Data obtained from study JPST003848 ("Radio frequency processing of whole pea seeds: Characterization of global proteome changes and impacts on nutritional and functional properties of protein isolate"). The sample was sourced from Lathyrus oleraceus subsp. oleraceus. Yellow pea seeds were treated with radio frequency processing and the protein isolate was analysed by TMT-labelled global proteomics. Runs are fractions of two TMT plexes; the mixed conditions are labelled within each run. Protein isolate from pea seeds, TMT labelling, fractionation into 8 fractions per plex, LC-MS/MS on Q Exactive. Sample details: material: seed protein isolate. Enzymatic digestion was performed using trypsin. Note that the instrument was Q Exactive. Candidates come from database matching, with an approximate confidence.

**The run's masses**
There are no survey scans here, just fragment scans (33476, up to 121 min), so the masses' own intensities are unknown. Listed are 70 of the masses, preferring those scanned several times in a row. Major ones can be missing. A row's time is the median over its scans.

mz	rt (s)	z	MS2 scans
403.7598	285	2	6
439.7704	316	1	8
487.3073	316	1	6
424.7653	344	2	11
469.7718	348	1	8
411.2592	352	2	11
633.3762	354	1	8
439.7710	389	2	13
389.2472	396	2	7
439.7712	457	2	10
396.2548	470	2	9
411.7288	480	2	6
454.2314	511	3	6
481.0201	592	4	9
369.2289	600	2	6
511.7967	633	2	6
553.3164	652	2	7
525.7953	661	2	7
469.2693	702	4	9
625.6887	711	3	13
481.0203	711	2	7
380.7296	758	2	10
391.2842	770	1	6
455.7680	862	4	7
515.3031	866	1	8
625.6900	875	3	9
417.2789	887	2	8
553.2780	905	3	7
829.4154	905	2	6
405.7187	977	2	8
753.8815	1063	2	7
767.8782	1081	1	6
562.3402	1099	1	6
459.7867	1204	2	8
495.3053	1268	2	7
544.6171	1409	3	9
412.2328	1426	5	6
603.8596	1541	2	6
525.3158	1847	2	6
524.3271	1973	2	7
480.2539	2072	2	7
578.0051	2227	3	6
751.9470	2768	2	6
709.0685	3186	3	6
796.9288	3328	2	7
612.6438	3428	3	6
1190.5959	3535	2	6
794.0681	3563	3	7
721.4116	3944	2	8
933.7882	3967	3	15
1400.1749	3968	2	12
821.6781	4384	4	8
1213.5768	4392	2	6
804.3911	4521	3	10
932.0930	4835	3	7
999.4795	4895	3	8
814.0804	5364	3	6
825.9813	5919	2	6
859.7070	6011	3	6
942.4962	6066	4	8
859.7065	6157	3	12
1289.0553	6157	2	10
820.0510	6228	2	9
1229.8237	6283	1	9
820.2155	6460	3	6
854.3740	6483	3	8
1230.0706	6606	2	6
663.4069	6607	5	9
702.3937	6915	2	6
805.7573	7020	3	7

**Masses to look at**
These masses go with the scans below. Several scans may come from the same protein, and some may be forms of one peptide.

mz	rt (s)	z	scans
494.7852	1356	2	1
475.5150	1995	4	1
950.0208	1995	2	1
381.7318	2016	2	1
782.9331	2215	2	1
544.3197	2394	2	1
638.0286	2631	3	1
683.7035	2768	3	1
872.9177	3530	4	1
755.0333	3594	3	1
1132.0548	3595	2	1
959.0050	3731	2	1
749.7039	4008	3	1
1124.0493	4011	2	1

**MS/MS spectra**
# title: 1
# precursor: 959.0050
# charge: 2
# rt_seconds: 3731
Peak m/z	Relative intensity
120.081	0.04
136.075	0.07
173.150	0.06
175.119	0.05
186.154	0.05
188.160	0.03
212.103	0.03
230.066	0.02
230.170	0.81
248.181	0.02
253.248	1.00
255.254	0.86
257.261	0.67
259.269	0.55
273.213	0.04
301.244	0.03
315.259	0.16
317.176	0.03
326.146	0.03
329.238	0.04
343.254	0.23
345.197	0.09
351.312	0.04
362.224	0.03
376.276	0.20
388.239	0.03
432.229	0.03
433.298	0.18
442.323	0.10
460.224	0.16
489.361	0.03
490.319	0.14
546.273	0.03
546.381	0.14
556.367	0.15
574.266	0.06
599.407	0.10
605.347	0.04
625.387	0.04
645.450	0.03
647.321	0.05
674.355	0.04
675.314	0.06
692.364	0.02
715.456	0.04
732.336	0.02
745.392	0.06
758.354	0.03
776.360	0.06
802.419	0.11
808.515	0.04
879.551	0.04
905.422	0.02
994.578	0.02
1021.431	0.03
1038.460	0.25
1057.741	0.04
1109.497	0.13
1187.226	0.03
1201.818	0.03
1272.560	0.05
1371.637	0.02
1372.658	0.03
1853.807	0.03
Ranked matches:
- [+229.1629]-DDNTTFDAYVIGK[+229.1629] (prob. 99%)
Source protein: Dienelactone hydrolase domain-containing protein (KIW84_075466, A0A9D4VWR4)
Interpreted peaks:
120.081 → immonium F
136.075 → immonium Y
230.170 → tag ion
345.197 → b1
376.276 → y1
432.229 → a2
433.298 → y2
460.224 → b2
546.273 → a3
546.381 → y3
574.266 → b3
645.450 → y4
647.321 → a4
675.314 → b4
758.354 → b5-H2O
776.360 → b5
808.515 → y5
879.551 → y6
905.422 → b6-H2O
994.578 → y7
1021.431 → b7-NH3
1038.460 → b7
1109.497 → b8
1272.560 → b9
1371.637 → b10

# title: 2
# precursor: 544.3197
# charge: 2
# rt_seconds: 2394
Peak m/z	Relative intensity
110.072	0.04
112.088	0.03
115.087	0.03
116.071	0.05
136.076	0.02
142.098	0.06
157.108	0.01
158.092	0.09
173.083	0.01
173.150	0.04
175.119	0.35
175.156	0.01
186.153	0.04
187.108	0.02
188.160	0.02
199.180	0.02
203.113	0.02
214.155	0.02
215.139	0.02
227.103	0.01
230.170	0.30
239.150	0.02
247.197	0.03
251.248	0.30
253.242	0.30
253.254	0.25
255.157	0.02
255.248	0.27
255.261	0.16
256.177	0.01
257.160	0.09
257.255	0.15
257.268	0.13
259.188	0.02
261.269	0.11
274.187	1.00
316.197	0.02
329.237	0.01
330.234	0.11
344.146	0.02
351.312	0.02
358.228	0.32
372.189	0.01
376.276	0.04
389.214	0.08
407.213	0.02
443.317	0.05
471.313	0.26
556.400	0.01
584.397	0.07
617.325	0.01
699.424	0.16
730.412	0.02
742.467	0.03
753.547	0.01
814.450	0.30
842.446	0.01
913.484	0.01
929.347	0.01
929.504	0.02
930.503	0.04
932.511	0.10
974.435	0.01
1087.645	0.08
Ranked matches:
- [+229.1629]-QLIDDVR (prob. 99%)
Source protein: 6-phosphogluconate dehydrogenase, decarboxylating (KIW84_035858, A0A9D4Y793)
Interpreted peaks:
112.088 → immonium R-NH3
157.108 → y1-H2O
158.092 → y1-NH3
175.119 → y1
230.170 → tag ion
256.177 → y2-H2O
257.160 → y2-NH3
274.187 → y2
330.234 → a1
344.146 → int IDD
358.228 → b1
372.189 → y3-NH3
389.214 → y3
443.317 → a2
471.313 → b2
556.400 → a3
584.397 → b3
617.325 → y5
699.424 → b4
730.412 → y6
814.450 → b5

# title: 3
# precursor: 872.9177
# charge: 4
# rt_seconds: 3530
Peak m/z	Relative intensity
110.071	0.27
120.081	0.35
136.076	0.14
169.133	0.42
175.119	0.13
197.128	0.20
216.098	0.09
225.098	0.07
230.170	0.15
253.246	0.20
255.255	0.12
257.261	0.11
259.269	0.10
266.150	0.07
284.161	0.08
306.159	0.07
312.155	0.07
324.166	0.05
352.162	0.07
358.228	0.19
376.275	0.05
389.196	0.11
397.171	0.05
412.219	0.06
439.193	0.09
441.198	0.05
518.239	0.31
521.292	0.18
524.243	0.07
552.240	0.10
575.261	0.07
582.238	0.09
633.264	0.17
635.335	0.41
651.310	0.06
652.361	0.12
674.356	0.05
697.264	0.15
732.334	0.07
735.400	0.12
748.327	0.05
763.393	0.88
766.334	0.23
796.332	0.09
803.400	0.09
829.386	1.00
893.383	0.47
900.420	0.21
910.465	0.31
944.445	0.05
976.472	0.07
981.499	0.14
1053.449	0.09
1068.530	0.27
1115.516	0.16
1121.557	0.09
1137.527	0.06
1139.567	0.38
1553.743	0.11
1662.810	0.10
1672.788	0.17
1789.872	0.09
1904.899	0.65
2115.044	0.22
Ranked matches: no reliable match

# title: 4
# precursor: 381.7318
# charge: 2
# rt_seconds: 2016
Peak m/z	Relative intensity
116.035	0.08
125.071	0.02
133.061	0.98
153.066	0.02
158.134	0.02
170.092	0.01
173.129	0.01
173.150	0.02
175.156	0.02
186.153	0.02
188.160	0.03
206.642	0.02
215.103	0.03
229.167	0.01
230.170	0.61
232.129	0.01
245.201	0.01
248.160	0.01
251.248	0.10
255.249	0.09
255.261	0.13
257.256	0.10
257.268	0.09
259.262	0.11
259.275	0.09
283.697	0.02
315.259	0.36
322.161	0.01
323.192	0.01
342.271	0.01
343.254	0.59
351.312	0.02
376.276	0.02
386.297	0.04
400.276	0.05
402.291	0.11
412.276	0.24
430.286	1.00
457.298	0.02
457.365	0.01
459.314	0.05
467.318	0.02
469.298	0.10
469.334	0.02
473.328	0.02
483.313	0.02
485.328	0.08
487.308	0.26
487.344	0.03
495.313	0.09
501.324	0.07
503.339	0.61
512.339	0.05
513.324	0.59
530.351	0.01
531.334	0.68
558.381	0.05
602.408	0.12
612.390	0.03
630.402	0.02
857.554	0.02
Ranked matches: unidentified

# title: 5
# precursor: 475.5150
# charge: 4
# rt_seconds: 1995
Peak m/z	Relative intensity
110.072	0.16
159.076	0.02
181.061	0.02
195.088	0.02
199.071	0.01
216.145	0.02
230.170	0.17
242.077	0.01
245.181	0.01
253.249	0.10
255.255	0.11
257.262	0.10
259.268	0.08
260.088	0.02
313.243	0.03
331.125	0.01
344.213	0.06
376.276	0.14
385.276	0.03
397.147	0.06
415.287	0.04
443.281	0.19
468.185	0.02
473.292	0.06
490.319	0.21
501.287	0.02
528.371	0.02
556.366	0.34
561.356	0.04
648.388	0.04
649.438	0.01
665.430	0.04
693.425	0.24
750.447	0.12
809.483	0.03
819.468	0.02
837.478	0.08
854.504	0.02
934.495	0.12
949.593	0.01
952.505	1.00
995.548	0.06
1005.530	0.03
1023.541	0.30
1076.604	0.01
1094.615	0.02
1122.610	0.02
Ranked matches:
- [+229.1629]-NVIHGSDAVESANK[+229.1629] (prob. 99%)
Source protein: Nucleoside diphosphate kinase 1 (NDPK1, P47922)
Interpreted peaks:
110.072 → immonium H
159.076 → int SA
195.088 → int HG
230.170 → tag ion
242.077 → int GSD-H2O
260.088 → int GSD
331.125 → int GSDA
344.213 → b1
376.276 → y1
397.147 → int HGSD
415.287 → a2
443.281 → b2
473.292 → y2-NH3
490.319 → y2
528.371 → a3
556.366 → b3
561.356 → y3
648.388 → y4
665.430 → a4
693.425 → b4
750.447 → b5
809.483 → a6
819.468 → b6-H2O
837.478 → b6
934.495 → b7-H2O
952.505 → b7
995.548 → a8
1005.530 → b8-H2O
1023.541 → b8
1094.615 → a9
1122.610 → b9

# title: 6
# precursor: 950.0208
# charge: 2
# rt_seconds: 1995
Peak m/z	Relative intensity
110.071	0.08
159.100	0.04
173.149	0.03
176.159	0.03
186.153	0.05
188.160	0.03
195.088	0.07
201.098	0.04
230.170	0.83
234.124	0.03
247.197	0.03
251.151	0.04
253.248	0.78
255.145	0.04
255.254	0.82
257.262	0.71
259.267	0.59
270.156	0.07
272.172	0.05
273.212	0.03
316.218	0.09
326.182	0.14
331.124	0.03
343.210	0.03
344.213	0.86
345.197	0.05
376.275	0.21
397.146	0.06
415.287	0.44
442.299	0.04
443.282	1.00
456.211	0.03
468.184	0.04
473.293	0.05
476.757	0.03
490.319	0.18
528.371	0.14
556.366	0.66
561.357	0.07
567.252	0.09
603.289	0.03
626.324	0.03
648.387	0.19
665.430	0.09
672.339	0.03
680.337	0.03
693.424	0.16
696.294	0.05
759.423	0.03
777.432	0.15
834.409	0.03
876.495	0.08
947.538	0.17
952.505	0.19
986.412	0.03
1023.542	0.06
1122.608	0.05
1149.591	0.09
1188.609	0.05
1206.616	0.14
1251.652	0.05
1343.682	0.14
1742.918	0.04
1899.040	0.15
The same neutral mass as scan 5, in a different charge state and at about the same time. Shared peaks include that scan's b4, b7, b8, b9, y1, y2, y3 and y4.
Ranked matches:
- [+229.1629]-NVIHGSDAVESANK[+229.1629] (prob. 99%)
Source protein: Nucleoside diphosphate kinase 1 (NDPK1, P47922)
Interpreted peaks:
110.071 → immonium H
195.088 → int HG
230.170 → tag ion
251.151 → int IH
316.218 → a1
331.124 → int GSDA
344.213 → b1
376.275 → y1
397.146 → int HGSD
415.287 → a2
443.282 → b2
473.293 → y2-NH3
476.757 → b7²⁺
490.319 → y2
528.371 → a3
556.366 → b3
561.357 → y3
626.324 → b10²⁺
648.387 → y4
665.430 → a4
672.339 → y11²⁺
693.424 → b4
759.423 → y5-H2O
777.432 → y5
876.495 → y6
947.538 → y7
952.505 → b7
1023.542 → b8
1122.608 → b9
1149.591 → y9
1188.609 → y10-H2O
1206.616 → y10
1251.652 → b10
1343.682 → y11
1899.040 → precursor

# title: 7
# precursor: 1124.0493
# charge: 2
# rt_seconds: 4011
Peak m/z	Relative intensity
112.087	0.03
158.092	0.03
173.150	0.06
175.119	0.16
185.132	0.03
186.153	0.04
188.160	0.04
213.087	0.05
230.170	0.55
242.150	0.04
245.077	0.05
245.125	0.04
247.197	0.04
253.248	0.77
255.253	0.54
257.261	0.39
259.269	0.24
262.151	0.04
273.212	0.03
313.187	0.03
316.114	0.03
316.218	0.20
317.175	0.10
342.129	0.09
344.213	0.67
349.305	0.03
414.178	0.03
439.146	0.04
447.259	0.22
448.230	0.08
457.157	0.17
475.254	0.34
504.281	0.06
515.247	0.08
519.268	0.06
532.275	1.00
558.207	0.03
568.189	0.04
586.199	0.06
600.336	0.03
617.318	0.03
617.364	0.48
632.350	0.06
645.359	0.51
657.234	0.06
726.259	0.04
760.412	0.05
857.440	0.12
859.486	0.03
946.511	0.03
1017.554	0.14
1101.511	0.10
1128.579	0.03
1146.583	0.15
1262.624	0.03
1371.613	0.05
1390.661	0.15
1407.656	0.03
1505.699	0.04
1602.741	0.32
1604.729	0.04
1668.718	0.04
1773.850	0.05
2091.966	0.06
Ranked matches:
- [+229.1629]-NMGLPDEDEASVQLAWSR (prob. 99%)
Source protein: Dienelactone hydrolase domain-containing protein (KIW84_075466, A0A9D4VWR4)
Interpreted peaks:
112.087 → immonium R-NH3
158.092 → y1-NH3
175.119 → y1
213.087 → int PD
230.170 → tag ion
242.150 → int QL
245.077 → int DE
245.125 → y2-NH3
262.151 → y2
313.187 → int QLA
316.114 → int DEA
316.218 → a1
342.129 → int PDE
344.213 → b1
447.259 → a2
448.230 → y3
457.157 → int PDED
475.254 → b2
504.281 → a3
515.247 → b3-NH3
519.268 → y4
532.275 → b3
586.199 → int PDEDE
617.364 → a4
632.350 → y5
645.359 → b4
657.234 → int PDEDEA
760.412 → y6
857.440 → b6
859.486 → y7
946.511 → y8
1017.554 → y9
1101.511 → b8
1128.579 → y10-H2O
1146.583 → y10
1390.661 → y12
1505.699 → y13
1602.741 → y14

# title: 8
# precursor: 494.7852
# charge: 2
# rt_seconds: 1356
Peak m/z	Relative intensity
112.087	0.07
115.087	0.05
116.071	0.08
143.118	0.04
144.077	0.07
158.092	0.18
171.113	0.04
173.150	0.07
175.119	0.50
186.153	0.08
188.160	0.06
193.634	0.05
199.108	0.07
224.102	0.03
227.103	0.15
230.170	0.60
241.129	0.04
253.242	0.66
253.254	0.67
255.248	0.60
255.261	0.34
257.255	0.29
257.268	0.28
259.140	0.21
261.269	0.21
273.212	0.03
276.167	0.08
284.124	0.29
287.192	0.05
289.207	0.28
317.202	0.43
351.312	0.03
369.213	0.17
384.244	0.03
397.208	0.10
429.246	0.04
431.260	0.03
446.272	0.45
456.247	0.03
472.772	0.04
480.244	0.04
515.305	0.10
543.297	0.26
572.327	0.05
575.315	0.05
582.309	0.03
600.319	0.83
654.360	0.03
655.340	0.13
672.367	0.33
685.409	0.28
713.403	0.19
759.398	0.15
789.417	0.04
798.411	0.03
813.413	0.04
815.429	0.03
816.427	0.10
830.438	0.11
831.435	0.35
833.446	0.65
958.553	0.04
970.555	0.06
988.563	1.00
Ranked matches:
- [+229.1629]-SPEGITR (prob. 99%)
Source protein: Dienelactone hydrolase domain-containing protein (KIW84_075466, A0A9D4VWR4)
Interpreted peaks:
112.087 → immonium R-NH3
158.092 → y1-NH3
175.119 → y1
230.170 → tag ion
259.140 → y2-NH3
276.167 → y2
284.124 → int PEG
289.207 → a1
317.202 → b1
397.208 → int PEGI
429.246 → y4-NH3
446.272 → y4
515.305 → a3
543.297 → b3
572.327 → a4
575.315 → y5
582.309 → b4-H2O
600.319 → b4
654.360 → y6-H2O
655.340 → y6-NH3
672.367 → y6
685.409 → a5
713.403 → b5
988.563 → precursor

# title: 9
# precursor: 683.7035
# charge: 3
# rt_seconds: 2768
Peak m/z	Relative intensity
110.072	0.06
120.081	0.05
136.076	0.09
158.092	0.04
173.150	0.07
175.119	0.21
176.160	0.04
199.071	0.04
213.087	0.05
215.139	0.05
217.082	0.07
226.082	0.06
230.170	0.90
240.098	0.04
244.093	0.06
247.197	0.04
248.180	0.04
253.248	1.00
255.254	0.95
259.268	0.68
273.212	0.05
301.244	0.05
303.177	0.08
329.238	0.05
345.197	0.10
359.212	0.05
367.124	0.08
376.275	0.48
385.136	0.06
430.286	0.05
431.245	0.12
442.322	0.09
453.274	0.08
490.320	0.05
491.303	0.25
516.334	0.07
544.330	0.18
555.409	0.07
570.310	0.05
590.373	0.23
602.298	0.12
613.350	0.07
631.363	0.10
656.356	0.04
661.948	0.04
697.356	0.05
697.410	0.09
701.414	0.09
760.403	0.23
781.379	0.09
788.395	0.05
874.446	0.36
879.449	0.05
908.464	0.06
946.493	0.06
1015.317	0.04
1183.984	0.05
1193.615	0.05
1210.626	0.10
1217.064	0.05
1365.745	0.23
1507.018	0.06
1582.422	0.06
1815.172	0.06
Ranked matches:
- [+229.1629]-SGGLSENLTDQQVDK[+229.1629] (prob. 98%)
Source protein: 6-phosphogluconate dehydrogenase, decarboxylating (KIW84_035858, A0A9D4Y793)
Interpreted peaks:
230.170 → tag ion
376.275 → y1
431.245 → b3
491.303 → y2
516.334 → a4
544.330 → b4
590.373 → y3
613.350 → b5-H2O
631.363 → b5
760.403 → b6
874.446 → b7

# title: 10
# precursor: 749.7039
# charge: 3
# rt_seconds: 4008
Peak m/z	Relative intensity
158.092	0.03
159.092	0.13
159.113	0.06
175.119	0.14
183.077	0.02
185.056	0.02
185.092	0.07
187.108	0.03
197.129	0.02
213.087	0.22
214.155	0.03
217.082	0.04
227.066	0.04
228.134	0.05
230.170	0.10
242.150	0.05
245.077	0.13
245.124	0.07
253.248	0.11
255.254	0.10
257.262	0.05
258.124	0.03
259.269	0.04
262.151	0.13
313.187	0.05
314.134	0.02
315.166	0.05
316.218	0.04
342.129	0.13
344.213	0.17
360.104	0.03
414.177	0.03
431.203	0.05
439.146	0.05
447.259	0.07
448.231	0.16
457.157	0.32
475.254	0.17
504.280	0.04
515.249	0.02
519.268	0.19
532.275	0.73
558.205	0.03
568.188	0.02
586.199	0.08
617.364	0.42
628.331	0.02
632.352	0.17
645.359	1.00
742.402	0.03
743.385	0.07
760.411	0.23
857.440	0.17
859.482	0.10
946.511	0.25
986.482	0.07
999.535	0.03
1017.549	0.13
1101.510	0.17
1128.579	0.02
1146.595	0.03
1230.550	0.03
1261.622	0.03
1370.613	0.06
The same neutral mass as scan 7, at another charge and at about the same time. Recurring here: that scan's y3, y4, y5, y6, y7, y8, y9 and y10.
Ranked matches:
- [+229.1629]-NMGLPDEDEASVQLAWSR (prob. 99%)
Source protein: Dienelactone hydrolase domain-containing protein (KIW84_075466, A0A9D4VWR4)
Interpreted peaks:
158.092 → y1-NH3
159.092 → immonium W
159.113 → int SV-CO
175.119 → y1
185.092 → int PD-CO
187.108 → int SV
213.087 → int PD
214.155 → int QL-CO
217.082 → int DE-CO
227.066 → int DE-H2O
228.134 → int VQ
230.170 → tag ion
242.150 → int QL
245.077 → int DE
245.124 → y2-NH3
258.124 → int AW
262.151 → y2
313.187 → int QLA
315.166 → int SVQ
316.218 → a1
342.129 → int PDE
344.213 → b1
360.104 → int DED
431.203 → y3-NH3
447.259 → a2
448.231 → y3
457.157 → int PDED
475.254 → b2
504.280 → a3
515.249 → b3-NH3
519.268 → y4
532.275 → b3
586.199 → int PDEDE
617.364 → a4
628.331 → b4-NH3
632.352 → y5
645.359 → b4
743.385 → y6-NH3
760.411 → y6
857.440 → b6
859.482 → y7
946.511 → y8
986.482 → b7
999.535 → y9-H2O
1017.549 → y9
1101.510 → b8
1128.579 → y10-H2O
1146.595 → y10
1230.550 → b9
1261.622 → y11
1370.613 → b11-H2O

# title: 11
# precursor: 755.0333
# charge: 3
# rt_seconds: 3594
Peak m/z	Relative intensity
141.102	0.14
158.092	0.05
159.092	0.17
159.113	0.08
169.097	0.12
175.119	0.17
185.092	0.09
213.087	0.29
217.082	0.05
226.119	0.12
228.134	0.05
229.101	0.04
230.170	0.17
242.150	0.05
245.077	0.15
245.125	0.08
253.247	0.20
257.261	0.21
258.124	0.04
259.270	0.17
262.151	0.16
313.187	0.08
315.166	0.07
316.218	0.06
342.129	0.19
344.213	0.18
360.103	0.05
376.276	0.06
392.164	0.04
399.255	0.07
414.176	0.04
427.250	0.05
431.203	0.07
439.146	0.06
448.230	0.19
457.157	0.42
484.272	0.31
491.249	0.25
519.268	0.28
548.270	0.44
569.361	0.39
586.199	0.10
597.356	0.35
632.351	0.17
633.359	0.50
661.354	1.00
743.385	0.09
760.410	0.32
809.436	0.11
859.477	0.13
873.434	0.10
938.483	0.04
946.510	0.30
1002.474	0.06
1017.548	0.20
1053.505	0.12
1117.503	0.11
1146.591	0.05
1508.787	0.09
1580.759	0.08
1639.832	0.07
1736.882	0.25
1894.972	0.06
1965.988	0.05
Against scan 10, this peptide measures about 15.99 Da heavier. Shared peaks include that scan's y3, y4, y5, y6, y7, y8, y9 and y10. Moved by the same mass: scan 10's b2 to 491.249, b3 to 548.270, b4 to 661.354, b6 to 873.434, b7 to 1002.474.
Ranked matches:
- [+229.1629]-NM[+15.9949]GLPDEDEASVQLAWSR (prob. 99%)
Source protein: Dienelactone hydrolase domain-containing protein (KIW84_075466, A0A9D4VWR4)
Interpreted peaks:
158.092 → y1-NH3
159.092 → immonium W
175.119 → y1
185.092 → int PD-CO
213.087 → int PD
217.082 → int DE-CO
228.134 → int VQ
230.170 → tag ion
242.150 → int QL
245.077 → int DE
245.125 → y2-NH3
258.124 → int AW
262.151 → y2
313.187 → int QLA
315.166 → int SVQ
316.218 → a1
342.129 → int PDE
344.213 → b1
360.103 → int DED
427.250 → b2-CH4SO
431.203 → y3-NH3
448.230 → y3
457.157 → int PDED
484.272 → b3-CH4SO
491.249 → b2
519.268 → y4
548.270 → b3
586.199 → int PDEDE
597.356 → b4-CH4SO
632.351 → y5
633.359 → a4
661.354 → b4
743.385 → y6-NH3
760.410 → y6
809.436 → b6-CH4SO
859.477 → y7
873.434 → b6
938.483 → b7-CH4SO
946.510 → y8
1002.474 → b7
1017.548 → y9
1053.505 → b8-CH4SO
1117.503 → b8
1146.591 → y10

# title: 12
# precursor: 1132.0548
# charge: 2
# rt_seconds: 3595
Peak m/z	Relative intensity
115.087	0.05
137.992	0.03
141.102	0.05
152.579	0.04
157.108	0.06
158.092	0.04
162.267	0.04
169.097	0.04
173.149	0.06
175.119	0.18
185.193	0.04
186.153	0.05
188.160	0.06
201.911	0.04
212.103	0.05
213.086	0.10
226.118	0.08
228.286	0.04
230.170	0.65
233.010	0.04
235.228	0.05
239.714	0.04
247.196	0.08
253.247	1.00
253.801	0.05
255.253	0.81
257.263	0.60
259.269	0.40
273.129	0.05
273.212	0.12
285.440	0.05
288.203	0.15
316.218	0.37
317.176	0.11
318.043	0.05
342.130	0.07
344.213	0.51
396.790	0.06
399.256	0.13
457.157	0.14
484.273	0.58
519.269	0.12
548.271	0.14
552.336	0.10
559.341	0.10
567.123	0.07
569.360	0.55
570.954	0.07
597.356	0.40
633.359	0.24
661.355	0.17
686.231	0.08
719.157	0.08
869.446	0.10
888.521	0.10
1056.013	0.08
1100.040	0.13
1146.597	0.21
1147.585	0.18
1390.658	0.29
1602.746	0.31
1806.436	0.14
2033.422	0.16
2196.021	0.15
The same neutral mass as scan 11, in a different charge state and at about the same time. The peaks in common include scan 11's b1, b3, b4, y1, y4 and y10.
Ranked matches:
- [+229.1629]-NM[+15.9949]GLPDEDEASVQLAWSR (prob. 75%)
Source protein: Dienelactone hydrolase domain-containing protein (KIW84_075466, A0A9D4VWR4), if the peptide is right
Interpreted peaks:
157.108 → y1-H2O
158.092 → y1-NH3
175.119 → y1
230.170 → tag ion
316.218 → a1
342.130 → int PDE
344.213 → b1
457.157 → int PDED
484.273 → b3-CH4SO
519.269 → y4
548.271 → b3
597.356 → b4-CH4SO
633.359 → a4
661.355 → b4
1146.597 → y10
1390.658 → y12
1602.746 → y14

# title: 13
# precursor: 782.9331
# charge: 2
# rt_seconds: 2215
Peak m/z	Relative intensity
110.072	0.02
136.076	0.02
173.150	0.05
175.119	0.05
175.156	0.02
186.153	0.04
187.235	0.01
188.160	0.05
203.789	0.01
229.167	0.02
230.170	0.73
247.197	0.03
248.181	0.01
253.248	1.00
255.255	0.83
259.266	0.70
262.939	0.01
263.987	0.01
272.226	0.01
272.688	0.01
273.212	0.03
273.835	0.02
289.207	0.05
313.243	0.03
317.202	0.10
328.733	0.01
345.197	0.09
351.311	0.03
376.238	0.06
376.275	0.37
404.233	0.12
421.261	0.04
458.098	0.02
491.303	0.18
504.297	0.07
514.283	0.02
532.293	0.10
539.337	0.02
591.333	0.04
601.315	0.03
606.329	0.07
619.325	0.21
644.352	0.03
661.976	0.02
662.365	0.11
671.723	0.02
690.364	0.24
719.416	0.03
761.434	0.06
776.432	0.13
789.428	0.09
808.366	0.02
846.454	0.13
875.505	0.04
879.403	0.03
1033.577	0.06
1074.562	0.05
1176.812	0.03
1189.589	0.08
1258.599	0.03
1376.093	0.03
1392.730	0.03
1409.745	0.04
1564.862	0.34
Ranked matches:
- [+229.1629]-SSQSAVGLDDK[+229.1629] (prob. 99%)
Source protein: Anamorsin homolog (KIW84_073998, A0A9D4ZWA8)
Interpreted peaks:
230.170 → tag ion
289.207 → a1
317.202 → b1
376.238 → a2
376.275 → y1
404.233 → b2
491.303 → y2
504.297 → a3
514.283 → b3-H2O
532.293 → b3
591.333 → a4
601.315 → b4-H2O
606.329 → y3
619.325 → b4
662.365 → a5
690.364 → b5
719.416 → y4
761.434 → a6
776.432 → y5
789.428 → b6
846.454 → b7
875.505 → y6
1033.577 → y8
1074.562 → b9
1189.589 → b10
1564.862 → precursor

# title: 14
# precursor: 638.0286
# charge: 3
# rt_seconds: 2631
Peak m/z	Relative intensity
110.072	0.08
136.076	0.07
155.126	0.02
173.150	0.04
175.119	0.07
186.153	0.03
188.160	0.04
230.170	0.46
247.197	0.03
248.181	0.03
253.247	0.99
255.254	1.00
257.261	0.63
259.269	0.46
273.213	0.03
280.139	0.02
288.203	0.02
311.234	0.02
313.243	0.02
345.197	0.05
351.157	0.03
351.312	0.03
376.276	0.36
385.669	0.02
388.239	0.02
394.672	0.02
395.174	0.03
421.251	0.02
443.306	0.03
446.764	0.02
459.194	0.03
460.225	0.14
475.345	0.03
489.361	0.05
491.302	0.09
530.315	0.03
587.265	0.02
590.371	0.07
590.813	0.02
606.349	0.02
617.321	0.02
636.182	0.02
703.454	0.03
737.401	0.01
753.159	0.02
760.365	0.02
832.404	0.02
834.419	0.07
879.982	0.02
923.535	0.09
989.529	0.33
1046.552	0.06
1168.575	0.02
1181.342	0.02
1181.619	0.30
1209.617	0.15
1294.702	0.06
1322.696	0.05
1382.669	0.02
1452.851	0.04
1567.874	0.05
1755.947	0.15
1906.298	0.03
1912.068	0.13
Ranked matches:
- [+229.1629]-DDK[+229.1629]GDGYLVDK[+229.1629] (prob. 99%)
Source protein: 6-phosphogluconate dehydrogenase, decarboxylating (KIW84_035858, A0A9D4Y793)
Interpreted peaks:
136.076 → immonium Y
230.170 → tag ion
345.197 → b1
376.276 → y1
460.225 → b2
491.302 → y2
530.315 → int DK[+229.1629]G
590.371 → y3
703.454 → y4
923.535 → y6
989.529 → b5
1046.552 → b6
1181.619 → a7
1209.617 → b7
1294.702 → a8
1322.696 → b8
1452.851 → y9
1567.874 → y10
1912.068 → precursor

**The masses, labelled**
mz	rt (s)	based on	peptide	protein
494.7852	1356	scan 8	[+229.1629]-SPEGITR	Dienelactone hydrolase domain-containing protein (A0A9D4VWR4)
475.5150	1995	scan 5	[+229.1629]-NVIHGSDAVESANK[+229.1629]	NDPK1
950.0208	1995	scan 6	[+229.1629]-NVIHGSDAVESANK[+229.1629]	NDPK1
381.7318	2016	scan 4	unknown	-
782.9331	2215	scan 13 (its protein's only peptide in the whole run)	[+229.1629]-SSQSAVGLDDK[+229.1629]	Anamorsin homolog (A0A9D4ZWA8) (rests on one peptide)
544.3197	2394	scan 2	[+229.1629]-QLIDDVR	6-phosphogluconate dehydrogenase, decarboxylating (A0A9D4Y793)
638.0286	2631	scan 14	[+229.1629]-DDK[+229.1629]GDGYLVDK[+229.1629]	6-phosphogluconate dehydrogenase, decarboxylating (A0A9D4Y793)
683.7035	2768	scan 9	[+229.1629]-SGGLSENLTDQQVDK[+229.1629]	6-phosphogluconate dehydrogenase, decarboxylating (A0A9D4Y793)
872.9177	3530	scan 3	unknown	-
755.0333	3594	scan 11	[+229.1629]-NM[+15.9949]GLPDEDEASVQLAWSR	Dienelactone hydrolase domain-containing protein (A0A9D4VWR4)
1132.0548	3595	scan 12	[+229.1629]-NM[+15.9949]GLPDEDEASVQLAWSR (uncertain)	Dienelactone hydrolase domain-containing protein (A0A9D4VWR4), if the peptide is right
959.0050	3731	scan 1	[+229.1629]-DDNTTFDAYVIGK[+229.1629]	Dienelactone hydrolase domain-containing protein (A0A9D4VWR4)
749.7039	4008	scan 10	[+229.1629]-NMGLPDEDEASVQLAWSR	Dienelactone hydrolase domain-containing protein (A0A9D4VWR4)
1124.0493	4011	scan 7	[+229.1629]-NMGLPDEDEASVQLAWSR	Dienelactone hydrolase domain-containing protein (A0A9D4VWR4)

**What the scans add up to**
- Scans 1, 7, 8, 10 and 11: 3 peptides of Dienelactone hydrolase domain-containing protein (KIW84_075466, A0A9D4VWR4). These scans cover residues 47-59, 237-243 and 246-263 of its 274 residues. Scan 12 may belong here too.
- Scans 2, 9 and 14: 3 peptides of 6-phosphogluconate dehydrogenase, decarboxylating (KIW84_035858, A0A9D4Y793). These scans cover residues 248-258, 311-325 and 327-333 of its 486 residues.